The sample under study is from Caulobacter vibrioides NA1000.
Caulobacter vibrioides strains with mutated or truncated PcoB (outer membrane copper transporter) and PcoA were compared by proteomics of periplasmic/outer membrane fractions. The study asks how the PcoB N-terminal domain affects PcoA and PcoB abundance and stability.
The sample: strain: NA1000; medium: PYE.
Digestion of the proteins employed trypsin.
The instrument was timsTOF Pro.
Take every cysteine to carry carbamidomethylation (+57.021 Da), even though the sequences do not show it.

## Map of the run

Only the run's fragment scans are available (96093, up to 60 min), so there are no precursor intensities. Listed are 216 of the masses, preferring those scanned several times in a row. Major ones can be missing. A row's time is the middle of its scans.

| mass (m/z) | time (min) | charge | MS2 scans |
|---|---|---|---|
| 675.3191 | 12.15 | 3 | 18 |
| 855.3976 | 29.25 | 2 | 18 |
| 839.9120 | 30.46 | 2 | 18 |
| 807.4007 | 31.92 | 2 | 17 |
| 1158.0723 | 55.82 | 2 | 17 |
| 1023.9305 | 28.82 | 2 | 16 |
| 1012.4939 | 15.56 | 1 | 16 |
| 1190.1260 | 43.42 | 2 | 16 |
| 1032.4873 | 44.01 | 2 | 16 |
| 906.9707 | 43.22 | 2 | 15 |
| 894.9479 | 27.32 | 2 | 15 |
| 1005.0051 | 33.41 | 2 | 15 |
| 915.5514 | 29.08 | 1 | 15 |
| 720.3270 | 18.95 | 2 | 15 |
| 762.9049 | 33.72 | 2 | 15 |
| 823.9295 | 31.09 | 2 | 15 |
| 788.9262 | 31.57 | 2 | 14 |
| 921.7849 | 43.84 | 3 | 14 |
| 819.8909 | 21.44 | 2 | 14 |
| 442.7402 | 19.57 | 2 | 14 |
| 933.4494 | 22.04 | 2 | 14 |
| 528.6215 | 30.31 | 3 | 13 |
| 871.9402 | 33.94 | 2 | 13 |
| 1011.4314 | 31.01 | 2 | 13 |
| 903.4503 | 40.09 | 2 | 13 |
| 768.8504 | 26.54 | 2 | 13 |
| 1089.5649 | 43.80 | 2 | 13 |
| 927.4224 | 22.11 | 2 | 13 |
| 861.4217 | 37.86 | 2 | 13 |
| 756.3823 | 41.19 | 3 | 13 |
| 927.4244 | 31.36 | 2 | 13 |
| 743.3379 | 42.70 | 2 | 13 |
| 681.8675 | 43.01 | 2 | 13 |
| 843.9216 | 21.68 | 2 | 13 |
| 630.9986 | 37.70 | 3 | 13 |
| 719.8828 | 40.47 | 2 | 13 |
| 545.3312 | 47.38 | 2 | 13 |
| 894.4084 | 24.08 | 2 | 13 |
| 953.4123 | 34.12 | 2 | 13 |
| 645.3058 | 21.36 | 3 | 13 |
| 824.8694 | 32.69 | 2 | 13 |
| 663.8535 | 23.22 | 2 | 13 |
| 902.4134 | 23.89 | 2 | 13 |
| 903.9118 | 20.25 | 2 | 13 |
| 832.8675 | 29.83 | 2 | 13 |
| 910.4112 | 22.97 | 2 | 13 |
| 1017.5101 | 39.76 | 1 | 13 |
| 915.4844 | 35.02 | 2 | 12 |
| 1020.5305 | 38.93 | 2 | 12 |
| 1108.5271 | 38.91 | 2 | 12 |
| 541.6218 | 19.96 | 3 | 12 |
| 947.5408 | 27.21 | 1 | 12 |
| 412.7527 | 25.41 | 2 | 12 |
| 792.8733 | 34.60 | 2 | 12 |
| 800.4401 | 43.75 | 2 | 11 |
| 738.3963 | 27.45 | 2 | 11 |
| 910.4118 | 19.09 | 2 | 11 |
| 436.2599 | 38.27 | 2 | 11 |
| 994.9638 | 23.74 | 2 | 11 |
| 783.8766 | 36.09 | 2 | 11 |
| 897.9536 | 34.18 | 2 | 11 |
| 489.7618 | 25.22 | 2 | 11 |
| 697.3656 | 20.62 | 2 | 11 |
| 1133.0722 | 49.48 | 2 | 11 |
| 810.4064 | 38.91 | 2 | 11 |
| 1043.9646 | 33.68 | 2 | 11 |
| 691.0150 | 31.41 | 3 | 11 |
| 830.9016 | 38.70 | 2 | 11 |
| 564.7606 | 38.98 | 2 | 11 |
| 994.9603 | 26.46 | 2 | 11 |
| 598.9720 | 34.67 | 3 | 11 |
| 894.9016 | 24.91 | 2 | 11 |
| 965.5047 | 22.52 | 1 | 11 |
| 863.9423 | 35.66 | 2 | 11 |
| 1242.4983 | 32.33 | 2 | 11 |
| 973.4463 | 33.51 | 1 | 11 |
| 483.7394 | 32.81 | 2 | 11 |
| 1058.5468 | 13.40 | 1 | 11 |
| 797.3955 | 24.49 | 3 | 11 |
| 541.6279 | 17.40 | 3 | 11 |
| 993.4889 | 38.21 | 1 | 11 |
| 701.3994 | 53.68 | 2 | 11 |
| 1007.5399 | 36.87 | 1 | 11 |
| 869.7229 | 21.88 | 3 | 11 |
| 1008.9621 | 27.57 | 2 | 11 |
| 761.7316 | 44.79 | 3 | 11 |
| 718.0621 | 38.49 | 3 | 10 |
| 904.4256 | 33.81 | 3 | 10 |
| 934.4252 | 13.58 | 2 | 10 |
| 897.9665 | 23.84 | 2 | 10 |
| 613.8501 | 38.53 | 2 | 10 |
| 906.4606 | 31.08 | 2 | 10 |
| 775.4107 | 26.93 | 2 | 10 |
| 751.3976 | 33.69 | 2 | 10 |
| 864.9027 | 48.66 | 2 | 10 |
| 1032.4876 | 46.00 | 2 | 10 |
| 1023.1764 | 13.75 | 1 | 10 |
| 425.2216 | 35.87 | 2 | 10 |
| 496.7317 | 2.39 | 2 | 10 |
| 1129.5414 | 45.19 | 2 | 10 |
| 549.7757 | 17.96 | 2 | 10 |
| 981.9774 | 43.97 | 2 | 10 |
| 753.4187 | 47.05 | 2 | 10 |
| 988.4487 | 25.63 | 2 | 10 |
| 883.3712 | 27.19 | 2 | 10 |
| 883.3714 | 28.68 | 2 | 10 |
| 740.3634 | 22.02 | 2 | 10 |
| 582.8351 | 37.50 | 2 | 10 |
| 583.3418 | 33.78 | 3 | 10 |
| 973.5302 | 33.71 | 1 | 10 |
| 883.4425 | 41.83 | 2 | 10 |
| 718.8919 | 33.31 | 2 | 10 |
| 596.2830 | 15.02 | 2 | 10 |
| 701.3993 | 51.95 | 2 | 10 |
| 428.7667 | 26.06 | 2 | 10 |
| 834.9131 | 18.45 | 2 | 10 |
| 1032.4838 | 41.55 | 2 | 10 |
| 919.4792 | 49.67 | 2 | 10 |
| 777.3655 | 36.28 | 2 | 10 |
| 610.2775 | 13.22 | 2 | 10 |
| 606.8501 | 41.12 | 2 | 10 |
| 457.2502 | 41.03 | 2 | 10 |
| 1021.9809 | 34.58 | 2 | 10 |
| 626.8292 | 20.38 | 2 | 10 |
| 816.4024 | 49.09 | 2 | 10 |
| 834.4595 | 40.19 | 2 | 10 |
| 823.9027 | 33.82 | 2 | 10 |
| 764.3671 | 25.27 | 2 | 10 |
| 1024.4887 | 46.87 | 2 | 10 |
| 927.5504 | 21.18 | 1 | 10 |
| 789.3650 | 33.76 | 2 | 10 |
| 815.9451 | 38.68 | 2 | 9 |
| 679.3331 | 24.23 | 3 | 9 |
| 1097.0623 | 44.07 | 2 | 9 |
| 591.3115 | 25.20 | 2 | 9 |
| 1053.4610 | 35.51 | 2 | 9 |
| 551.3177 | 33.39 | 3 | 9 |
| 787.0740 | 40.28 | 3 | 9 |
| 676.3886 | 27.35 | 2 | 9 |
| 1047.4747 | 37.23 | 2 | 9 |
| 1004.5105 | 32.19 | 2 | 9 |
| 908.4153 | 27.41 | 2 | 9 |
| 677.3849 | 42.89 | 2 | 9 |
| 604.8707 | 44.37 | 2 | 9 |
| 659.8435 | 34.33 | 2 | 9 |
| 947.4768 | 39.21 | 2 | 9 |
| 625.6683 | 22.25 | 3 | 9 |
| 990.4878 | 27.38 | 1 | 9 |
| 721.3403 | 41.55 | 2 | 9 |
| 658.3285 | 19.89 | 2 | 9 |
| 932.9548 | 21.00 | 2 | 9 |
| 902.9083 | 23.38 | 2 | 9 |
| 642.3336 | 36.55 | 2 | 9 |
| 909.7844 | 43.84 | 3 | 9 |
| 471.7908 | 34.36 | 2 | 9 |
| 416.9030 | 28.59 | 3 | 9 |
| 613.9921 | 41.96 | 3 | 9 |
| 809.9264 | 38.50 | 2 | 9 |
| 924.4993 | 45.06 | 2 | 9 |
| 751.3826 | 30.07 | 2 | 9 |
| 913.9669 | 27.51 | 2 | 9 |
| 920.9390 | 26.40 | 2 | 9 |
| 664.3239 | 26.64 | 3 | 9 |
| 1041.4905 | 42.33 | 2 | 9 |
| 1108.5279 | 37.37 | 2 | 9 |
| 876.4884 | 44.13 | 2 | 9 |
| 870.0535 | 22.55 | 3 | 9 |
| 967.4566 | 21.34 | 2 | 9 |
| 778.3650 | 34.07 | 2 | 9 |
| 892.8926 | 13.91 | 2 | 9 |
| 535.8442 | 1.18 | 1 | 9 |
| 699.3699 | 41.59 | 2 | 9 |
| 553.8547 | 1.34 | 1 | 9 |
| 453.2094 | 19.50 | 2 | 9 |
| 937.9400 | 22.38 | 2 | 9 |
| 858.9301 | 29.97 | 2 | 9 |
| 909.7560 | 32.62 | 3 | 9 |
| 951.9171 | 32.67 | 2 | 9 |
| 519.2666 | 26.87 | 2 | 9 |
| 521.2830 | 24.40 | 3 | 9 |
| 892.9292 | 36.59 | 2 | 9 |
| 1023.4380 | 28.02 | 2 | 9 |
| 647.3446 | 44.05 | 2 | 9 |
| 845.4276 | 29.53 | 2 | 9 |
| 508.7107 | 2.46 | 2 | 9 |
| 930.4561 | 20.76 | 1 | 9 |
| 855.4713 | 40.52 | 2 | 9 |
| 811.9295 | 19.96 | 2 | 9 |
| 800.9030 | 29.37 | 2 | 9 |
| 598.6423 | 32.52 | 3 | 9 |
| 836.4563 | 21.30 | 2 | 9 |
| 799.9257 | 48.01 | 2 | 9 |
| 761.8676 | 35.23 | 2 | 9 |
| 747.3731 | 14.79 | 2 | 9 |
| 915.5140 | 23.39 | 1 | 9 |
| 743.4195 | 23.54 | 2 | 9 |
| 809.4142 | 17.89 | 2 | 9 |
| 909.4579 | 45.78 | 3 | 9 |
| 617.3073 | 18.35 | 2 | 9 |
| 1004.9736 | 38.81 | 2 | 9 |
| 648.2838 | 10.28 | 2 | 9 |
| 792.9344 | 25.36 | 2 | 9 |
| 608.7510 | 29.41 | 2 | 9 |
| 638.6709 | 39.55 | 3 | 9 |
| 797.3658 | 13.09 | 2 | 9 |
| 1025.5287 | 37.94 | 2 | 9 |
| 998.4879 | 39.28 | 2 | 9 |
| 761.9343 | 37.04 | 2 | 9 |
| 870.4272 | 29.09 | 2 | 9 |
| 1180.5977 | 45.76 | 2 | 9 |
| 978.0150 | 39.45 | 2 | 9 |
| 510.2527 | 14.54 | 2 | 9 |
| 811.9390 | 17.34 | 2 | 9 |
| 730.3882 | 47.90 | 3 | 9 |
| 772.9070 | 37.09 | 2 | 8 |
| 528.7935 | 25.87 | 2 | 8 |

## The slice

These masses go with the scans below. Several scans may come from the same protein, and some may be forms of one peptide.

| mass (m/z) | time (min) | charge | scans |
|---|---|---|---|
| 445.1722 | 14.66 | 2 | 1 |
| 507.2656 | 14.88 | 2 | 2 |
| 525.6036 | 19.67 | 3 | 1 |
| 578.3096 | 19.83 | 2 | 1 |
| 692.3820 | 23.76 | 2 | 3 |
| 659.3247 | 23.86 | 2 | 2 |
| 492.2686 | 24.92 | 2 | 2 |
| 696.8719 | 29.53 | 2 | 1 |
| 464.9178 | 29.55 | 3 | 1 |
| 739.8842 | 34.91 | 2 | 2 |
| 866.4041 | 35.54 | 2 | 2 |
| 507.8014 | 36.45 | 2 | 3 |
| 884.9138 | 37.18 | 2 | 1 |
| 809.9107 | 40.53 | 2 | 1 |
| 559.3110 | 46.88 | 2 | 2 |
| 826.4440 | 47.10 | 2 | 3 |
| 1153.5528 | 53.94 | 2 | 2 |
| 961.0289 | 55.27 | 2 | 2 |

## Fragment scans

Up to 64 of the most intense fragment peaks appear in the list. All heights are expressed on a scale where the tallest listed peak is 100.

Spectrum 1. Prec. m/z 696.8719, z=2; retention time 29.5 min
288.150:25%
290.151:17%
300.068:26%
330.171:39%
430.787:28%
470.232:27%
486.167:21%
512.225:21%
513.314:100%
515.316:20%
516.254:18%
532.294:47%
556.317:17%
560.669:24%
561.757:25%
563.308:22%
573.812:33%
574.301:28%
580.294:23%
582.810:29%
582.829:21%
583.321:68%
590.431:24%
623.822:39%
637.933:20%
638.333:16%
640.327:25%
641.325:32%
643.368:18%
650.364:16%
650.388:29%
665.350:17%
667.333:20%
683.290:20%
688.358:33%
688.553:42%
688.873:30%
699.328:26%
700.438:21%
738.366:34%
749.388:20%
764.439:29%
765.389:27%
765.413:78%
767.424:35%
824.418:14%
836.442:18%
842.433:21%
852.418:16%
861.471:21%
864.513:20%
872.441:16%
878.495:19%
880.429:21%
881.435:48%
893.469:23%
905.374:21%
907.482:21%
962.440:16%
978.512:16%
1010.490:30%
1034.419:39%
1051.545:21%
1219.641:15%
Top candidate: LDTWINHPIQR
How sure: 0.95
Fragment ions:
288.150:25% (?)
290.151:17% (?)
300.068:26% (?)
330.171:39% (b3)
430.787:28% (?)
470.232:27% (?)
486.167:21% (?)
512.225:21% (?)
513.314:100% (y4)
515.316:20% (?)
516.254:18% (b4)
532.294:47% (y8²⁺)
556.317:17% (?)
560.669:24% (?)
561.757:25% (?)
563.308:22% (?)
573.812:33% (y9-H2O²⁺)
574.301:28% (y9-NH3²⁺)
580.294:23% (?)
582.810:29% (y9²⁺)
582.829:21% (?)
583.321:68% (?)
590.431:24% (?)
623.822:39% (?)
637.933:20% (?)
638.333:16% (?)
640.327:25% (y10²⁺)
641.325:32% (?)
643.368:18% (?)
650.364:16% (y5)
650.388:29% (?)
665.350:17% (?)
667.333:20% (?)
683.290:20% (?)
688.358:33% (precursor-NH3²⁺)
688.553:42% (?)
688.873:30% (?)
699.328:26% (?)
700.438:21% (?)
738.366:34% (?)
749.388:20% (?)
764.439:29% (?)
765.389:27% (?)
765.413:78% (?)
767.424:35% (?)
824.418:14% (?)
836.442:18% (?)
842.433:21% (?)
852.418:16% (?)
861.471:21% (?)
864.513:20% (?)
872.441:16% (?)
878.495:19% (?)
880.429:21% (b7)
881.435:48% (?)
893.469:23% (?)
905.374:21% (?)
907.482:21% (?)
962.440:16% (?)
978.512:16% (?)
1010.490:30% (?)
1034.419:39% (?)
1051.545:21% (?)
1219.641:15% (?)

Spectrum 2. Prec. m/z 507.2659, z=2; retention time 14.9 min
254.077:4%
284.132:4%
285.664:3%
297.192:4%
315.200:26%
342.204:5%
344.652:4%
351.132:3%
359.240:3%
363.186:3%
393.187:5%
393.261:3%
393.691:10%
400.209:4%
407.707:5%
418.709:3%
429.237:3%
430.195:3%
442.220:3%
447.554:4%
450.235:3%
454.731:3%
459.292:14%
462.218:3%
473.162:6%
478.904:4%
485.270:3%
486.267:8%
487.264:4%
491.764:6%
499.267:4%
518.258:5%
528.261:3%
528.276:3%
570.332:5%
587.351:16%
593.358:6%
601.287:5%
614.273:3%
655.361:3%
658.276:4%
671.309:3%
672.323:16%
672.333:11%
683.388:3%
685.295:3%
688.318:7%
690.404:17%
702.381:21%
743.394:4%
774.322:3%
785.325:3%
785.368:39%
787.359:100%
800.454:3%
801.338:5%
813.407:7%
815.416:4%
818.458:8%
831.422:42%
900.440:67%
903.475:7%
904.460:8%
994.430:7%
Top candidate: IIDADGNPAK
How sure: 0.99
Fragment ions:
254.077:4% (?)
284.132:4% (?)
285.664:3% (?)
297.192:4% (y3-H2O)
315.200:26% (y3)
342.204:5% (b3)
344.652:4% (?)
351.132:3% (?)
359.240:3% (?)
363.186:3% (?)
393.187:5% (?)
393.261:3% (?)
393.691:10% (?)
400.209:4% (?)
407.707:5% (?)
418.709:3% (?)
429.237:3% (?)
430.195:3% (?)
442.220:3% (y9-NH3²⁺)
447.554:4% (?)
450.235:3% (?)
454.731:3% (?)
459.292:14% (?)
462.218:3% (?)
473.162:6% (?)
478.904:4% (?)
485.270:3% (?)
486.267:8% (y5)
487.264:4% (?)
491.764:6% (?)
499.267:4% (?)
518.258:5% (?)
528.261:3% (b5)
528.276:3% (?)
570.332:5% (?)
587.351:16% (?)
593.358:6% (?)
601.287:5% (y6)
614.273:3% (?)
655.361:3% (?)
658.276:4% (?)
671.309:3% (?)
672.323:16% (?)
672.333:11% (y7)
683.388:3% (?)
685.295:3% (?)
688.318:7% (?)
690.404:17% (?)
702.381:21% (?)
743.394:4% (?)
774.322:3% (?)
785.325:3% (?)
785.368:39% (?)
787.359:100% (y8)
800.454:3% (?)
801.338:5% (?)
813.407:7% (?)
815.416:4% (?)
818.458:8% (?)
831.422:42% (?)
900.440:67% (y9)
903.475:7% (?)
904.460:8% (?)
994.430:7% (?)

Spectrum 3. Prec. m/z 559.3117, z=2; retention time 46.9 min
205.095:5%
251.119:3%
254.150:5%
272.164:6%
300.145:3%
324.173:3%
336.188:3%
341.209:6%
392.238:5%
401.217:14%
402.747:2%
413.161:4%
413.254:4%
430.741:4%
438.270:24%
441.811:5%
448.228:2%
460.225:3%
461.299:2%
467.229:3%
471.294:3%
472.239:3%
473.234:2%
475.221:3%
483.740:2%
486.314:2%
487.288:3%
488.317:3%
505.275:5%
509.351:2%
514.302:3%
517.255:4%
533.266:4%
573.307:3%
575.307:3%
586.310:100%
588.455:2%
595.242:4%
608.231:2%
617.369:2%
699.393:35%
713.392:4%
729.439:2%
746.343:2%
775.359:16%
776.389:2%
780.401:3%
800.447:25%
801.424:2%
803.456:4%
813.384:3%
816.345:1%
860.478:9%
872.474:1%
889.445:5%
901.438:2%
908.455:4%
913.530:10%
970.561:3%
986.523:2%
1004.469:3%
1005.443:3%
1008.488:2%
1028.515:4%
Top candidate: FGLTIPQWR
How sure: 0.99
Fragment ions:
205.095:5% (b2)
251.119:3% (?)
254.150:5% (?)
272.164:6% (?)
300.145:3% (?)
324.173:3% (?)
336.188:3% (?)
341.209:6% (?)
392.238:5% (?)
401.217:14% (b4-H2O)
402.747:2% (?)
413.161:4% (?)
413.254:4% (?)
430.741:4% (?)
438.270:24% (?)
441.811:5% (?)
448.228:2% (?)
460.225:3% (?)
461.299:2% (?)
467.229:3% (?)
471.294:3% (?)
472.239:3% (y3-NH3)
473.234:2% (?)
475.221:3% (?)
483.740:2% (?)
486.314:2% (?)
487.288:3% (?)
488.317:3% (?)
505.275:5% (?)
509.351:2% (?)
514.302:3% (b5-H2O)
517.255:4% (?)
533.266:4% (?)
573.307:3% (?)
575.307:3% (?)
586.310:100% (y4)
588.455:2% (?)
595.242:4% (?)
608.231:2% (?)
617.369:2% (?)
699.393:35% (y5)
713.392:4% (?)
729.439:2% (?)
746.343:2% (?)
775.359:16% (?)
776.389:2% (?)
780.401:3% (?)
800.447:25% (y6)
801.424:2% (?)
803.456:4% (?)
813.384:3% (?)
816.345:1% (?)
860.478:9% (?)
872.474:1% (?)
889.445:5% (?)
901.438:2% (?)
908.455:4% (?)
913.530:10% (y7)
970.561:3% (y8)
986.523:2% (?)
1004.469:3% (?)
1005.443:3% (?)
1008.488:2% (?)
1028.515:4% (?)

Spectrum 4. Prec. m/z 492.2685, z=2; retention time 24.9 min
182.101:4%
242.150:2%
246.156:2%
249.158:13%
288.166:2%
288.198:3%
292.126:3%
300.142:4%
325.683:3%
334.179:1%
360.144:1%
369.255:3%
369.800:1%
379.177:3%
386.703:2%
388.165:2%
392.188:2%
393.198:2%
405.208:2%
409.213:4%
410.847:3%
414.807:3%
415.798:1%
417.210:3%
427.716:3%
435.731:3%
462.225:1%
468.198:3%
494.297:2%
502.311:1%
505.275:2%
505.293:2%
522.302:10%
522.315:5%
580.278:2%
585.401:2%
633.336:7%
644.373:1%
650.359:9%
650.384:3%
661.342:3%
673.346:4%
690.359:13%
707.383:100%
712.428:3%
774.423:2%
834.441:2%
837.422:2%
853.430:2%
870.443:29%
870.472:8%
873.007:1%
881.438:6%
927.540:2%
Top candidate: LYGQLYAR
How sure: 0.99
Fragment ions:
182.101:4% (?)
242.150:2% (internal QL)
246.156:2% (y2)
249.158:13% (a2)
288.166:2% (?)
288.198:3% (?)
292.126:3% (?)
300.142:4% (?)
325.683:3% (y5²⁺)
334.179:1% (b3)
360.144:1% (?)
369.255:3% (?)
369.800:1% (?)
379.177:3% (?)
386.703:2% (?)
388.165:2% (?)
392.188:2% (y3-NH3)
393.198:2% (?)
405.208:2% (?)
409.213:4% (y3)
410.847:3% (?)
414.807:3% (?)
415.798:1% (?)
417.210:3% (?)
427.716:3% (?)
435.731:3% (y7²⁺)
462.225:1% (?)
468.198:3% (?)
494.297:2% (?)
502.311:1% (?)
505.275:2% (y4-NH3)
505.293:2% (?)
522.302:10% (y4)
522.315:5% (?)
580.278:2% (?)
585.401:2% (?)
633.336:7% (y5-NH3)
644.373:1% (?)
650.359:9% (y5)
650.384:3% (?)
661.342:3% (?)
673.346:4% (?)
690.359:13% (y6-NH3)
707.383:100% (y6)
712.428:3% (?)
774.423:2% (?)
834.441:2% (?)
837.422:2% (?)
853.430:2% (?)
870.443:29% (y7)
870.472:8% (?)
873.007:1% (?)
881.438:6% (?)
927.540:2% (?)

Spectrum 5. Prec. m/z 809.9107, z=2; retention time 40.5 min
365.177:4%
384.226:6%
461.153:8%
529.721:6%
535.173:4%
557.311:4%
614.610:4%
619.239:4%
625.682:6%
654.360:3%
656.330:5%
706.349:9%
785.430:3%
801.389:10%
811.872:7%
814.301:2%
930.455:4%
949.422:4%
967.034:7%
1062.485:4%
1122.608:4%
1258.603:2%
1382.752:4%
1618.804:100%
Top candidate: EDESLFLIDPERR
How sure: 0.90
Fragment ions:
365.177:4% (?)
384.226:6% (?)
461.153:8% (b4)
529.721:6% (?)
535.173:4% (?)
557.311:4% (y4)
614.610:4% (?)
619.239:4% (?)
625.682:6% (?)
654.360:3% (?)
656.330:5% (?)
706.349:9% (?)
785.430:3% (y6)
801.389:10% (precursor-NH3²⁺)
811.872:7% (?)
814.301:2% (?)
930.455:4% (?)
949.422:4% (?)
967.034:7% (?)
1062.485:4% (b9)
1122.608:4% (?)
1258.603:2% (?)
1382.752:4% (?)
1618.804:100% (precursor)

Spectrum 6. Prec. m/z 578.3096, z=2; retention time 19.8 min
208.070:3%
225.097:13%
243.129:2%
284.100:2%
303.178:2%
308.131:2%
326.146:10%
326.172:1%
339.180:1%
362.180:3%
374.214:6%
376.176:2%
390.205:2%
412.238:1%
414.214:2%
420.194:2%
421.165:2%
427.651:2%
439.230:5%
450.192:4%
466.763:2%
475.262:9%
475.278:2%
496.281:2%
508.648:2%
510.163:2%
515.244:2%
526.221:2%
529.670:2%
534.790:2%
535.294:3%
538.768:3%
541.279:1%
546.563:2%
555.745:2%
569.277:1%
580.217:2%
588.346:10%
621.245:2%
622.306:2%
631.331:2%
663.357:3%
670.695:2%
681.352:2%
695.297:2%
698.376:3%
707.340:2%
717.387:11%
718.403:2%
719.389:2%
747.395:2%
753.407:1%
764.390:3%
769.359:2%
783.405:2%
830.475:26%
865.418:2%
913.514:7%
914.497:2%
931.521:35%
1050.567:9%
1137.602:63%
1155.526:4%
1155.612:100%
Top candidate: SHTLELTAAGR
How sure: 0.99
Fragment ions:
208.070:3% (?)
225.097:13% (b2)
243.129:2% (?)
284.100:2% (?)
303.178:2% (y3)
308.131:2% (b3-H2O)
326.146:10% (b3)
326.172:1% (?)
339.180:1% (?)
362.180:3% (?)
374.214:6% (y4)
376.176:2% (?)
390.205:2% (?)
412.238:1% (?)
414.214:2% (?)
420.194:2% (?)
421.165:2% (?)
427.651:2% (?)
439.230:5% (b4)
450.192:4% (?)
466.763:2% (?)
475.262:9% (y5)
475.278:2% (?)
496.281:2% (?)
508.648:2% (?)
510.163:2% (?)
515.244:2% (?)
526.221:2% (?)
529.670:2% (?)
534.790:2% (y10²⁺)
535.294:3% (y10²⁺ iso1)
538.768:3% (?)
541.279:1% (?)
546.563:2% (?)
555.745:2% (?)
569.277:1% (?)
580.217:2% (?)
588.346:10% (y6)
621.245:2% (?)
622.306:2% (?)
631.331:2% (?)
663.357:3% (?)
670.695:2% (?)
681.352:2% (b6)
695.297:2% (?)
698.376:3% (?)
707.340:2% (?)
717.387:11% (y7)
718.403:2% (?)
719.389:2% (?)
747.395:2% (?)
753.407:1% (?)
764.390:3% (b7-H2O)
769.359:2% (?)
783.405:2% (?)
830.475:26% (y8)
865.418:2% (?)
913.514:7% (y9-H2O)
914.497:2% (y9-NH3)
931.521:35% (y9)
1050.567:9% (y10-H2O)
1137.602:63% (?)
1155.526:4% (?)
1155.612:100% (precursor)

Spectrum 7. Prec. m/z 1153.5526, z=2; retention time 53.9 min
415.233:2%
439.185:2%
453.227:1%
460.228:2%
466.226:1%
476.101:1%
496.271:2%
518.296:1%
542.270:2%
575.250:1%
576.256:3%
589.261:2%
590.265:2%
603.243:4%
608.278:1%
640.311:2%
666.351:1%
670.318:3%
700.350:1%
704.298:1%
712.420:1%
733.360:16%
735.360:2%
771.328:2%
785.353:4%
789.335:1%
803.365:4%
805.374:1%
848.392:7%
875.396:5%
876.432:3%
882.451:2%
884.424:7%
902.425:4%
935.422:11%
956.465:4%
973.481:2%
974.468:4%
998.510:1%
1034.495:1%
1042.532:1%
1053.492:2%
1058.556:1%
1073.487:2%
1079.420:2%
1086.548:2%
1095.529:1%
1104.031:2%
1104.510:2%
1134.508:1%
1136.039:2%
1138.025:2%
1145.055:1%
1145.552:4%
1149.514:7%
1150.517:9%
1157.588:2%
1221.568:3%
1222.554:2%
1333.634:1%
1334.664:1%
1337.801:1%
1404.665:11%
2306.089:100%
Top candidate: VTVDCLDVALADVSDPWSTSR
How sure: 0.99
Fragment ions:
415.233:2% (?)
439.185:2% (?)
453.227:1% (?)
460.228:2% (?)
466.226:1% (?)
476.101:1% (?)
496.271:2% (?)
518.296:1% (?)
542.270:2% (?)
575.250:1% (b5)
576.256:3% (?)
589.261:2% (?)
590.265:2% (?)
603.243:4% (?)
608.278:1% (?)
640.311:2% (?)
666.351:1% (?)
670.318:3% (b6-H2O)
700.350:1% (?)
704.298:1% (?)
712.420:1% (?)
733.360:16% (y6)
735.360:2% (?)
771.328:2% (?)
785.353:4% (b7-H2O)
789.335:1% (?)
803.365:4% (b7)
805.374:1% (?)
848.392:7% (y7)
875.396:5% (?)
876.432:3% (?)
882.451:2% (?)
884.424:7% (b8-H2O)
902.425:4% (b8)
935.422:11% (y8)
956.465:4% (?)
973.481:2% (b9)
974.468:4% (?)
998.510:1% (?)
1034.495:1% (y9)
1042.532:1% (?)
1053.492:2% (y19²⁺)
1058.556:1% (a10)
1073.487:2% (?)
1079.420:2% (?)
1086.548:2% (b10)
1095.529:1% (?)
1104.031:2% (y20²⁺)
1104.510:2% (?)
1134.508:1% (?)
1136.039:2% (?)
1138.025:2% (?)
1145.055:1% (precursor-NH3²⁺)
1145.552:4% (?)
1149.514:7% (y10)
1150.517:9% (y10 iso1)
1157.588:2% (b11)
1221.568:3% (?)
1222.554:2% (?)
1333.634:1% (y12)
1334.664:1% (?)
1337.801:1% (?)
1404.665:11% (y13)
2306.089:100% (precursor)

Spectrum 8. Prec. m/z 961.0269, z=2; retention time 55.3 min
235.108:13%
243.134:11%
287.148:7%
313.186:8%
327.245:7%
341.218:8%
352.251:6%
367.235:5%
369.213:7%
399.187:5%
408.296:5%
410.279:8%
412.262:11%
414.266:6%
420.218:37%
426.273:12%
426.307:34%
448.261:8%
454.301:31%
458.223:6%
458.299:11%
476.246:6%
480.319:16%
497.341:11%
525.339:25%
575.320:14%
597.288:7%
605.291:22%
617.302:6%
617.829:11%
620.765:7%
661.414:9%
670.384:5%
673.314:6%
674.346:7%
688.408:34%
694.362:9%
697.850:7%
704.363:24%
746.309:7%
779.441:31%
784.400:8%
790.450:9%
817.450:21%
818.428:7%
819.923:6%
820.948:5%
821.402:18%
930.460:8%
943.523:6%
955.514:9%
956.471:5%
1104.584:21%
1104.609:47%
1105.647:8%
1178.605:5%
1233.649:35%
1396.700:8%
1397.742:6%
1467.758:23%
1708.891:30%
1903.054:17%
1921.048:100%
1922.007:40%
Top candidate: VLAGLAYEPDLFLVSSAR
How sure: 0.90
Fragment ions:
235.108:13% (?)
243.134:11% (?)
287.148:7% (?)
313.186:8% (internal AGLA)
327.245:7% (?)
341.218:8% (b4)
352.251:6% (?)
367.235:5% (?)
369.213:7% (?)
399.187:5% (?)
408.296:5% (?)
410.279:8% (?)
412.262:11% (?)
414.266:6% (?)
420.218:37% (y4)
426.273:12% (?)
426.307:34% (a5)
448.261:8% (?)
454.301:31% (b5)
458.223:6% (?)
458.299:11% (?)
476.246:6% (?)
480.319:16% (?)
497.341:11% (a6)
525.339:25% (b6)
575.320:14% (?)
597.288:7% (?)
605.291:22% (?)
617.302:6% (?)
617.829:11% (?)
620.765:7% (?)
661.414:9% (?)
670.384:5% (b7-H2O)
673.314:6% (?)
674.346:7% (?)
688.408:34% (b7)
694.362:9% (?)
697.850:7% (?)
704.363:24% (?)
746.309:7% (?)
779.441:31% (y7)
784.400:8% (?)
790.450:9% (?)
817.450:21% (b8)
818.428:7% (?)
819.923:6% (?)
820.948:5% (?)
821.402:18% (?)
930.460:8% (?)
943.523:6% (?)
955.514:9% (?)
956.471:5% (?)
1104.584:21% (?)
1104.609:47% (y10)
1105.647:8% (?)
1178.605:5% (?)
1233.649:35% (y11)
1396.700:8% (y12)
1397.742:6% (?)
1467.758:23% (y13)
1708.891:30% (y16)
1903.054:17% (?)
1921.048:100% (precursor)
1922.007:40% (?)

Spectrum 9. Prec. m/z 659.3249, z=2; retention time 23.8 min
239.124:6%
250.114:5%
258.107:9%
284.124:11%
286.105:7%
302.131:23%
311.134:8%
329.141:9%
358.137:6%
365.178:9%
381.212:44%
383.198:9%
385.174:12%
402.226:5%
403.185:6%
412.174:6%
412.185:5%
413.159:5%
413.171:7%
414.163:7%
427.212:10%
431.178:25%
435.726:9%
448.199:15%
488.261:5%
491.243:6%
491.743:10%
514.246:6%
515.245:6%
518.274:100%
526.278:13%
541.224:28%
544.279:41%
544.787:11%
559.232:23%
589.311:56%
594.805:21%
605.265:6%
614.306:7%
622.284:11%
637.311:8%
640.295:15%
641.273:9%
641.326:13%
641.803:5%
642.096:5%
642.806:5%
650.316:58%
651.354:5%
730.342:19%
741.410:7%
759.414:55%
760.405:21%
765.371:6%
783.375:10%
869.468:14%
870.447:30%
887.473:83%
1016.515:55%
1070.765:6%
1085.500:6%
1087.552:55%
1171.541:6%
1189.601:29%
Top candidate: ETAEQVAAHFSK
How sure: 0.99
Fragment ions:
239.124:6% (?)
250.114:5% (?)
258.107:9% (internal EQ)
284.124:11% (b3-H2O)
286.105:7% (?)
302.131:23% (b3)
311.134:8% (?)
329.141:9% (?)
358.137:6% (?)
365.178:9% (?)
381.212:44% (y3)
383.198:9% (?)
385.174:12% (?)
402.226:5% (?)
403.185:6% (a4)
412.174:6% (?)
412.185:5% (?)
413.159:5% (?)
413.171:7% (b4-H2O)
414.163:7% (?)
427.212:10% (internal AAHF)
431.178:25% (b4)
435.726:9% (y8-NH3²⁺)
448.199:15% (?)
488.261:5% (?)
491.243:6% (?)
491.743:10% (?)
514.246:6% (?)
515.245:6% (?)
518.274:100% (y4)
526.278:13% (?)
541.224:28% (b5-H2O)
544.279:41% (y10²⁺)
544.787:11% (?)
559.232:23% (b5)
589.311:56% (y5)
594.805:21% (y11²⁺)
605.265:6% (?)
614.306:7% (?)
622.284:11% (?)
637.311:8% (?)
640.295:15% (b6-H2O)
641.273:9% (b6-NH3)
641.326:13% (?)
641.803:5% (?)
642.096:5% (?)
642.806:5% (?)
650.316:58% (precursor-H2O²⁺)
651.354:5% (?)
730.342:19% (?)
741.410:7% (y7-H2O)
759.414:55% (y7)
760.405:21% (?)
765.371:6% (?)
783.375:10% (?)
869.468:14% (y8-H2O)
870.447:30% (y8-NH3)
887.473:83% (y8)
1016.515:55% (y9)
1070.765:6% (?)
1085.500:6% (?)
1087.552:55% (y10)
1171.541:6% (b11)
1189.601:29% (?)

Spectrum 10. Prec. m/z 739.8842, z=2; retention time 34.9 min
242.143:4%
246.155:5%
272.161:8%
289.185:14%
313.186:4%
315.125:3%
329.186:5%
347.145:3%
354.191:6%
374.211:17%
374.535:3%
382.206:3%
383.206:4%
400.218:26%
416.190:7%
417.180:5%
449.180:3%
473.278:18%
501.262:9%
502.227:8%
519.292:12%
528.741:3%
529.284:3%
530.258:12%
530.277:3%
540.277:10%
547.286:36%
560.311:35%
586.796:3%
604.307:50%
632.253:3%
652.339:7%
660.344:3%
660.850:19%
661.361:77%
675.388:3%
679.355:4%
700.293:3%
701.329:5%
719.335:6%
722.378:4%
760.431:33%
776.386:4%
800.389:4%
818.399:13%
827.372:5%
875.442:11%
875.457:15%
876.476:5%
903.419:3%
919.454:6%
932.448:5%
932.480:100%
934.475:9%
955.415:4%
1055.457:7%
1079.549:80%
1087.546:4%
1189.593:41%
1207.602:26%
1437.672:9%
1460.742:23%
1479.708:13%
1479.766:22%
Top candidate: SALQFGDVTSVQAR
How sure: 0.99
Fragment ions:
242.143:4% (?)
246.155:5% (y2)
272.161:8% (b3)
289.185:14% (?)
313.186:4% (internal ALQ)
315.125:3% (?)
329.186:5% (?)
347.145:3% (?)
354.191:6% (?)
374.211:17% (y3)
374.535:3% (?)
382.206:3% (b4-H2O)
383.206:4% (?)
400.218:26% (b4)
416.190:7% (?)
417.180:5% (?)
449.180:3% (?)
473.278:18% (y4)
501.262:9% (?)
502.227:8% (?)
519.292:12% (a5)
528.741:3% (?)
529.284:3% (b5-H2O)
530.258:12% (b5-NH3)
530.277:3% (?)
540.277:10% (y10²⁺)
547.286:36% (b5)
560.311:35% (y5)
586.796:3% (?)
604.307:50% (b6)
632.253:3% (?)
652.339:7% (y12-NH3²⁺)
660.344:3% (?)
660.850:19% (y12²⁺)
661.361:77% (y6)
675.388:3% (?)
679.355:4% (?)
700.293:3% (?)
701.329:5% (b7-H2O)
719.335:6% (b7)
722.378:4% (?)
760.431:33% (y7)
776.386:4% (?)
800.389:4% (b8-H2O)
818.399:13% (b8)
827.372:5% (?)
875.442:11% (?)
875.457:15% (y8)
876.476:5% (?)
903.419:3% (?)
919.454:6% (b9)
932.448:5% (?)
932.480:100% (y9)
934.475:9% (?)
955.415:4% (?)
1055.457:7% (?)
1079.549:80% (y10)
1087.546:4% (b11-H2O)
1189.593:41% (y11-H2O)
1207.602:26% (y11)
1437.672:9% (?)
1460.742:23% (?)
1479.708:13% (?)
1479.766:22% (?)

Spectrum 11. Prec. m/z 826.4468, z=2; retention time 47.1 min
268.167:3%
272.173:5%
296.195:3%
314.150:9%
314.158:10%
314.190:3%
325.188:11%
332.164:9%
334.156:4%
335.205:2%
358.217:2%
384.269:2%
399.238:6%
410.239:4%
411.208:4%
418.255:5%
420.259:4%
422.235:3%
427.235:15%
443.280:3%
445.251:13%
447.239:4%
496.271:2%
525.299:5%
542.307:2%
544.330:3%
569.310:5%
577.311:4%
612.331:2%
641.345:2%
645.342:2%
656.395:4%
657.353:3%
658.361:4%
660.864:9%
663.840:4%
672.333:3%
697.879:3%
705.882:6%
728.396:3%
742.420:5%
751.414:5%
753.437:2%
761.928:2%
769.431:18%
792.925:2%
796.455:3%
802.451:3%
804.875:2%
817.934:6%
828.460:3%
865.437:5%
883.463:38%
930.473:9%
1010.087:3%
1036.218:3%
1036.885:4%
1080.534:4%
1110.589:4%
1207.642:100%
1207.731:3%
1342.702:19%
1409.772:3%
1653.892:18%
Top candidate: MLSLPLNPENTGLPR
How sure: 0.90
Fragment ions:
268.167:3% (internal GLP)
272.173:5% (y2)
296.195:3% (?)
314.150:9% (b3-H2O)
314.158:10% (?)
314.190:3% (?)
325.188:11% (internal PLN)
332.164:9% (b3)
334.156:4% (?)
335.205:2% (?)
358.217:2% (?)
384.269:2% (?)
399.238:6% (?)
410.239:4% (?)
411.208:4% (?)
418.255:5% (?)
420.259:4% (?)
422.235:3% (?)
427.235:15% (b4-H2O)
443.280:3% (?)
445.251:13% (b4)
447.239:4% (?)
496.271:2% (?)
525.299:5% (?)
542.307:2% (b5)
544.330:3% (?)
569.310:5% (?)
577.311:4% (?)
612.331:2% (?)
641.345:2% (?)
645.342:2% (?)
656.395:4% (?)
657.353:3% (?)
658.361:4% (?)
660.864:9% (y12²⁺)
663.840:4% (?)
672.333:3% (?)
697.879:3% (?)
705.882:6% (?)
728.396:3% (?)
742.420:5% (?)
751.414:5% (b7-H2O)
753.437:2% (?)
761.928:2% (?)
769.431:18% (b7)
792.925:2% (?)
796.455:3% (?)
802.451:3% (?)
804.875:2% (?)
817.934:6% (precursor-NH3²⁺)
828.460:3% (?)
865.437:5% (y8-H2O)
883.463:38% (y8)
930.473:9% (?)
1010.087:3% (?)
1036.218:3% (?)
1036.885:4% (?)
1080.534:4% (?)
1110.589:4% (y10)
1207.642:100% (y11)
1207.731:3% (?)
1342.702:19% (?)
1409.772:3% (?)
1653.892:18% (?)

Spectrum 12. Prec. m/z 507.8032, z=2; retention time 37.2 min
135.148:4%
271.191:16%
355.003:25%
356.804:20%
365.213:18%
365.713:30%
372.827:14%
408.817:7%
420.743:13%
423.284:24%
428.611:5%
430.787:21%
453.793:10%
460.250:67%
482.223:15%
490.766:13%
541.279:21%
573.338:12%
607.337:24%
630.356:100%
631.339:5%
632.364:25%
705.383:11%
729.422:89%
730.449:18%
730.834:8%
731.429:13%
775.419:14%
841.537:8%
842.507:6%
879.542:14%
Top candidate: no confident match

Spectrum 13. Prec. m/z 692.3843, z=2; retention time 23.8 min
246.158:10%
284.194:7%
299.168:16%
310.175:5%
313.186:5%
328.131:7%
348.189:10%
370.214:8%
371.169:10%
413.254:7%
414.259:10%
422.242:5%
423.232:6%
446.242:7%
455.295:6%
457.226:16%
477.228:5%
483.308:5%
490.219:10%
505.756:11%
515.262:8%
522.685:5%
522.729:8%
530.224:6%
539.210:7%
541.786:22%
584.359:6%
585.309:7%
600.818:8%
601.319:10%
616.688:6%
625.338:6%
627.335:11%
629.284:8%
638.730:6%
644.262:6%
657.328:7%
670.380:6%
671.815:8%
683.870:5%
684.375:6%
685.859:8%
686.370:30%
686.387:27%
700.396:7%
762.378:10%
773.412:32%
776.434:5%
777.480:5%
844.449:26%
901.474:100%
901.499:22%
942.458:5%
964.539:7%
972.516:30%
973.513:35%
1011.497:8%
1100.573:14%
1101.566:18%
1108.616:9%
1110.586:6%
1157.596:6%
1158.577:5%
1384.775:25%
Top candidate: LAVQAGASPIQSNK
How sure: 0.99
Fragment ions:
246.158:10% (?)
284.194:7% (b3)
299.168:16% (?)
310.175:5% (?)
313.186:5% (?)
328.131:7% (?)
348.189:10% (y3)
370.214:8% (?)
371.169:10% (?)
413.254:7% (?)
414.259:10% (?)
422.242:5% (?)
423.232:6% (?)
446.242:7% (?)
455.295:6% (?)
457.226:16% (?)
477.228:5% (?)
483.308:5% (?)
490.219:10% (?)
505.756:11% (?)
515.262:8% (?)
522.685:5% (?)
522.729:8% (?)
530.224:6% (?)
539.210:7% (?)
541.786:22% (y11-H2O²⁺)
584.359:6% (?)
585.309:7% (?)
600.818:8% (?)
601.319:10% (?)
616.688:6% (?)
625.338:6% (?)
627.335:11% (y13-NH3²⁺)
629.284:8% (?)
638.730:6% (?)
644.262:6% (?)
657.328:7% (?)
670.380:6% (?)
671.815:8% (?)
683.870:5% (precursor-NH3²⁺)
684.375:6% (precursor-NH3²⁺ iso1)
685.859:8% (?)
686.370:30% (?)
686.387:27% (y6)
700.396:7% (?)
762.378:10% (?)
773.412:32% (y7)
776.434:5% (?)
777.480:5% (?)
844.449:26% (y8)
901.474:100% (y9)
901.499:22% (?)
942.458:5% (?)
964.539:7% (?)
972.516:30% (y10)
973.513:35% (y10 iso1)
1011.497:8% (?)
1100.573:14% (y11)
1101.566:18% (?)
1108.616:9% (?)
1110.586:6% (?)
1157.596:6% (?)
1158.577:5% (?)
1384.775:25% (?)

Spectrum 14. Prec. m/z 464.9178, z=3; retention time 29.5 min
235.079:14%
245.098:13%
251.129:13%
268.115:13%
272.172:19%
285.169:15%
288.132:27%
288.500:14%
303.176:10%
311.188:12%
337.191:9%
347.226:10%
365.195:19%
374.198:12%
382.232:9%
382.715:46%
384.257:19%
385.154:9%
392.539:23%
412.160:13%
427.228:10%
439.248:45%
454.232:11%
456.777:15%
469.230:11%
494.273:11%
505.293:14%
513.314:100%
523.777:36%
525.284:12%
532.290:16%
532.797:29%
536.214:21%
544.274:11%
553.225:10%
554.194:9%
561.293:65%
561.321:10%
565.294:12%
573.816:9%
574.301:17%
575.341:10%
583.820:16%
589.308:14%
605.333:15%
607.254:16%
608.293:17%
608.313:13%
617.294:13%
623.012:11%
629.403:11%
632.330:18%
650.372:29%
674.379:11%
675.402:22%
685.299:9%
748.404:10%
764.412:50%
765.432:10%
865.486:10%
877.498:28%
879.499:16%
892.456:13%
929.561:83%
The same neutral mass as scan 1, at another charge and at about the same time. Recurring here: that scan's y4, y5 and y8²⁺.
Top candidate: LDTWINHPIQR
How sure: 0.99
Fragment ions:
235.079:14% (?)
245.098:13% (?)
251.129:13% (?)
268.115:13% (?)
272.172:19% (?)
285.169:15% (?)
288.132:27% (?)
288.500:14% (?)
303.176:10% (y2)
311.188:12% (?)
337.191:9% (?)
347.226:10% (?)
365.195:19% (?)
374.198:12% (y6-NH3²⁺)
382.232:9% (?)
382.715:46% (y6²⁺)
384.257:19% (?)
385.154:9% (?)
392.539:23% (?)
412.160:13% (?)
427.228:10% (?)
439.248:45% (y7²⁺)
454.232:11% (?)
456.777:15% (?)
469.230:11% (?)
494.273:11% (?)
505.293:14% (?)
513.314:100% (y4)
523.777:36% (y8-NH3²⁺)
525.284:12% (?)
532.290:16% (y8²⁺)
532.797:29% (?)
536.214:21% (?)
544.274:11% (?)
553.225:10% (?)
554.194:9% (?)
561.293:65% (?)
561.321:10% (?)
565.294:12% (?)
573.816:9% (y9-H2O²⁺)
574.301:17% (y9-NH3²⁺)
575.341:10% (?)
583.820:16% (?)
589.308:14% (?)
605.333:15% (?)
607.254:16% (?)
608.293:17% (?)
608.313:13% (?)
617.294:13% (?)
623.012:11% (?)
629.403:11% (?)
632.330:18% (?)
650.372:29% (y5)
674.379:11% (?)
675.402:22% (?)
685.299:9% (?)
748.404:10% (?)
764.412:50% (y6)
765.432:10% (?)
865.486:10% (?)
877.498:28% (y7)
879.499:16% (?)
892.456:13% (?)
929.561:83% (?)

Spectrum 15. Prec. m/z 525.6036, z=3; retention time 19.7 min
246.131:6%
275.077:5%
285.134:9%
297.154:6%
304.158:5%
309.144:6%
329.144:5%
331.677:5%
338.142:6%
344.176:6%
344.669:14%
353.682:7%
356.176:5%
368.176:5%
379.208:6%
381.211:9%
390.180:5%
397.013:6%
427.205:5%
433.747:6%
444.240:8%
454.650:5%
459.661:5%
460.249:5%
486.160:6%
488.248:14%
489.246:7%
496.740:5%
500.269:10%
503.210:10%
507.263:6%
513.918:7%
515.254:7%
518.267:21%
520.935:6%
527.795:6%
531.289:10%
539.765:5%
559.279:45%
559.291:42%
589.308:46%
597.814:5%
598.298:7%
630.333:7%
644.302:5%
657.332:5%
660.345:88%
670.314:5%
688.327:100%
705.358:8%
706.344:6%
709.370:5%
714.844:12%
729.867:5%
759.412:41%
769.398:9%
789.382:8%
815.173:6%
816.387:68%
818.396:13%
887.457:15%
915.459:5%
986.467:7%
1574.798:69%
Against scan 9, the neutral mass is about 257.15 Da heavier. Recurring here: that scan's y3, y4, y5, y7 and y8. Shifted by that mass: that scan's b3 to 559.279 (b5 here), b4 to 688.327 (b6 here), b5 to 816.387 (b7 here).
Top candidate: TRETAEQVAAHFSK
How sure: 0.99
Fragment ions:
246.131:6% (?)
275.077:5% (?)
285.134:9% (internal HF)
297.154:6% (?)
304.158:5% (?)
309.144:6% (?)
329.144:5% (internal AEQ)
331.677:5% (?)
338.142:6% (?)
344.176:6% (?)
344.669:14% (b6²⁺)
353.682:7% (?)
356.176:5% (?)
368.176:5% (?)
379.208:6% (internal VAAH)
381.211:9% (y3)
390.180:5% (?)
397.013:6% (?)
427.205:5% (internal AAHF)
433.747:6% (?)
444.240:8% (y8²⁺)
454.650:5% (?)
459.661:5% (?)
460.249:5% (a4)
486.160:6% (?)
488.248:14% (b4)
489.246:7% (?)
496.740:5% (?)
500.269:10% (y4-H2O)
503.210:10% (?)
507.263:6% (?)
513.918:7% (?)
515.254:7% (?)
518.267:21% (y4)
520.935:6% (?)
527.795:6% (?)
531.289:10% (a5)
539.765:5% (?)
559.279:45% (b5)
559.291:42% (?)
589.308:46% (y5)
597.814:5% (?)
598.298:7% (?)
630.333:7% (?)
644.302:5% (?)
657.332:5% (?)
660.345:88% (y6)
670.314:5% (b6-H2O)
688.327:100% (b6)
705.358:8% (?)
706.344:6% (b13-NH3²⁺)
709.370:5% (?)
714.844:12% (b13²⁺)
729.867:5% (?)
759.412:41% (y7)
769.398:9% (?)
789.382:8% (?)
815.173:6% (?)
816.387:68% (b7)
818.396:13% (?)
887.457:15% (y8)
915.459:5% (b8)
986.467:7% (?)
1574.798:69% (precursor)

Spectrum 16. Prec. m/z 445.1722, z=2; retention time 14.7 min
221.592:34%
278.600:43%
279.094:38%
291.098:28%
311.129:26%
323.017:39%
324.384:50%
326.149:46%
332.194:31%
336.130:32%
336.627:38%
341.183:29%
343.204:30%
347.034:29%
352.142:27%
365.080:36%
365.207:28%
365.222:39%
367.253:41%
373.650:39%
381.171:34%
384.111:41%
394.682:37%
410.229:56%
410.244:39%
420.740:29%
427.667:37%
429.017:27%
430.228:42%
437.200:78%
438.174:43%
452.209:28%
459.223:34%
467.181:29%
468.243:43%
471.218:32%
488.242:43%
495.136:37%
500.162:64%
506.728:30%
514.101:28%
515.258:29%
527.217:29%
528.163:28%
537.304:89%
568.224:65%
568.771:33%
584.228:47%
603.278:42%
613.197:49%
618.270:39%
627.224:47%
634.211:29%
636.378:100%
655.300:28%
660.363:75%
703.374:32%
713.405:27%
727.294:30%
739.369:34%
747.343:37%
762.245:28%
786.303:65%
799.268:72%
Top candidate: unknown

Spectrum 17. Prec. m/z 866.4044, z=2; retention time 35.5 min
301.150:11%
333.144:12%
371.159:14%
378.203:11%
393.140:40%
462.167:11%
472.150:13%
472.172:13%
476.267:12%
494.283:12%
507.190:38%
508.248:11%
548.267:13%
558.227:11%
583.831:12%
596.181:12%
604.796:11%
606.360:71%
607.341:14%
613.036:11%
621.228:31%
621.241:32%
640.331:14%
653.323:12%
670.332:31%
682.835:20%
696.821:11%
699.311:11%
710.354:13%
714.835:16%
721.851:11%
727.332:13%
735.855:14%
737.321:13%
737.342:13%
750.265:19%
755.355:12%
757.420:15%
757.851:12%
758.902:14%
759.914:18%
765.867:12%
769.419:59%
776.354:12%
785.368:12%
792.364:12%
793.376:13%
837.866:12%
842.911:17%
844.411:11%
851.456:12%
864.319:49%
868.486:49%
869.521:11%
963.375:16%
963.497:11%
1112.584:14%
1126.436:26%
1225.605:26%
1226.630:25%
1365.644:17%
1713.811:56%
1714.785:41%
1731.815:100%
Top candidate: LEHLLYVNENGGMGGE
How sure: 0.99
Fragment ions:
301.150:11% (?)
333.144:12% (?)
371.159:14% (?)
378.203:11% (?)
393.140:40% (y4)
462.167:11% (?)
472.150:13% (?)
472.172:13% (?)
476.267:12% (?)
494.283:12% (?)
507.190:38% (y6)
508.248:11% (?)
548.267:13% (?)
558.227:11% (?)
583.831:12% (?)
596.181:12% (?)
604.796:11% (b10-NH3²⁺)
606.360:71% (b5)
607.341:14% (?)
613.036:11% (?)
621.228:31% (y7)
621.241:32% (?)
640.331:14% (?)
653.323:12% (?)
670.332:31% (b12²⁺)
682.835:20% (?)
696.821:11% (?)
699.311:11% (?)
710.354:13% (?)
714.835:16% (?)
721.851:11% (?)
727.332:13% (b13-NH3²⁺)
735.855:14% (b13²⁺)
737.321:13% (?)
737.342:13% (?)
750.265:19% (y8)
755.355:12% (b14-H2O²⁺)
757.420:15% (?)
757.851:12% (?)
758.902:14% (?)
759.914:18% (?)
765.867:12% (?)
769.419:59% (b6)
776.354:12% (?)
785.368:12% (?)
792.364:12% (?)
793.376:13% (?)
837.866:12% (?)
842.911:17% (?)
844.411:11% (?)
851.456:12% (?)
864.319:49% (y9)
868.486:49% (b7)
869.521:11% (?)
963.375:16% (y10)
963.497:11% (?)
1112.584:14% (?)
1126.436:26% (y11)
1225.605:26% (b10)
1226.630:25% (?)
1365.644:17% (?)
1713.811:56% (?)
1714.785:41% (?)
1731.815:100% (?)

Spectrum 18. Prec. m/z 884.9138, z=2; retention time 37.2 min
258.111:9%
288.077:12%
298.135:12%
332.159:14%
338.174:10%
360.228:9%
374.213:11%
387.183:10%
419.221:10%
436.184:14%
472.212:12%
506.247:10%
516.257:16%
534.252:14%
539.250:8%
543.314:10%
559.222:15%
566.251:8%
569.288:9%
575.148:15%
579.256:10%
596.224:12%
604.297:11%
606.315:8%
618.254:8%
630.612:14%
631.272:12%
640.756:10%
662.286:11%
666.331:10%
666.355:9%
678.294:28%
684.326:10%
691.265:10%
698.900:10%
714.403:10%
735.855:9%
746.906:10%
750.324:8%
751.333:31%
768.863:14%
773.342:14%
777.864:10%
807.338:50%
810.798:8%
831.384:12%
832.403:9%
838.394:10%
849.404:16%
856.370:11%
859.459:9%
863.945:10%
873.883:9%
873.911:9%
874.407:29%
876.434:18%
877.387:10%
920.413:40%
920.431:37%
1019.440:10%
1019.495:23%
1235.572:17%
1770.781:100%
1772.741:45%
Top candidate: VDTAFDTVIENCAASR
How sure: 0.90
Fragment ions:
258.111:9% (?)
288.077:12% (?)
298.135:12% (b3-H2O)
332.159:14% (?)
338.174:10% (?)
360.228:9% (?)
374.213:11% (?)
387.183:10% (b4)
419.221:10% (?)
436.184:14% (?)
472.212:12% (?)
506.247:10% (?)
516.257:16% (?)
534.252:14% (b5)
539.250:8% (?)
543.314:10% (?)
559.222:15% (?)
566.251:8% (?)
569.288:9% (?)
575.148:15% (?)
579.256:10% (?)
596.224:12% (?)
604.297:11% (?)
606.315:8% (?)
618.254:8% (?)
630.612:14% (?)
631.272:12% (b6-H2O)
640.756:10% (?)
662.286:11% (?)
666.331:10% (?)
666.355:9% (?)
678.294:28% (y6)
684.326:10% (?)
691.265:10% (?)
698.900:10% (?)
714.403:10% (?)
735.855:9% (?)
746.906:10% (?)
750.324:8% (b7)
751.333:31% (?)
768.863:14% (y14-H2O²⁺)
773.342:14% (?)
777.864:10% (y14²⁺)
807.338:50% (y7)
810.798:8% (?)
831.384:12% (b8-H2O)
832.403:9% (?)
838.394:10% (?)
849.404:16% (b8)
856.370:11% (?)
859.459:9% (?)
863.945:10% (?)
873.883:9% (?)
873.911:9% (?)
874.407:29% (?)
876.434:18% (?)
877.387:10% (?)
920.413:40% (?)
920.431:37% (y8)
1019.440:10% (?)
1019.495:23% (y9)
1235.572:17% (y11)
1770.781:100% (?)
1772.741:45% (?)

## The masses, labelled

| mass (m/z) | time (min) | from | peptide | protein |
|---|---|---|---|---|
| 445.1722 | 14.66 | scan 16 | unknown | - |
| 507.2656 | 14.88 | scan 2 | IIDADGNPAK | M16 family peptidase (A0A0H3CB39) |
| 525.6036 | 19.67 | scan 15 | TRETAEQVAAHFSK | sixA |
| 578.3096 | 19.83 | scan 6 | SHTLELTAAGR | MarR-family transcriptional regulator (A0A0H3C9E7) |
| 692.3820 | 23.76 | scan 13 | LAVQAGASPIQSNK | sixA |
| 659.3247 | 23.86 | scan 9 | ETAEQVAAHFSK | sixA |
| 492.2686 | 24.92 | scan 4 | LYGQLYAR | aat |
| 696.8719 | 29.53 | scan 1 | LDTWINHPIQR | aat |
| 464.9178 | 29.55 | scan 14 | LDTWINHPIQR | aat |
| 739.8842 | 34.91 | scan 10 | SALQFGDVTSVQAR | DUF2948 domain-containing protein (A0A0H3CAM6) |
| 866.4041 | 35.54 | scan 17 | LEHLLYVNENGGMGGE | sixA |
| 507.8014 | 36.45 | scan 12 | unknown | - |
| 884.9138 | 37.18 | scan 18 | VDTAFDTVIENCAASR | aat |
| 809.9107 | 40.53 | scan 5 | EDESLFLIDPERR | aat |
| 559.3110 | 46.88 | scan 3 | FGLTIPQWR | MarR-family transcriptional regulator (A0A0H3C9E7) |
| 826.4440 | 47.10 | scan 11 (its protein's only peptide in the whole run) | MLSLPLNPENTGLPR | lipB (rests on one peptide) |
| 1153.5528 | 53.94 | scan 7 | VTVDCLDVALADVSDPWSTSR | DUF2948 domain-containing protein (A0A0H3CAM6) |
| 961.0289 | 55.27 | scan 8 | VLAGLAYEPDLFLVSSAR | sixA |

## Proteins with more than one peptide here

- Scans 1, 4, 5, 14 and 18: 4 peptides of Leucyl/phenylalanyl-tRNA--protein transferase (aat, B8GWN5). These scans cover residues 26-38, 65-80 and 84-102 of its 217 residues.
- Scans 3 and 6: 2 peptides of MarR-family transcriptional regulator (CCNA_02270, A0A0H3C9E7). These scans cover residues 49-57 and 107-117 of its 169 residues.
- Scans 7 and 10: 2 peptides of DUF2948 domain-containing protein (CCNA_02434, A0A0H3CAM6). These scans cover residues 66-79 and 120-140 of its 146 residues.
- Scans 8, 9, 13, 15 and 17: 5 peptides of Phosphohistidine phosphatase SixA (sixA, A0A0H3C5R5). These scans cover residues 40-57, 59-72, 119-132 and 155-170 of its 170 residues.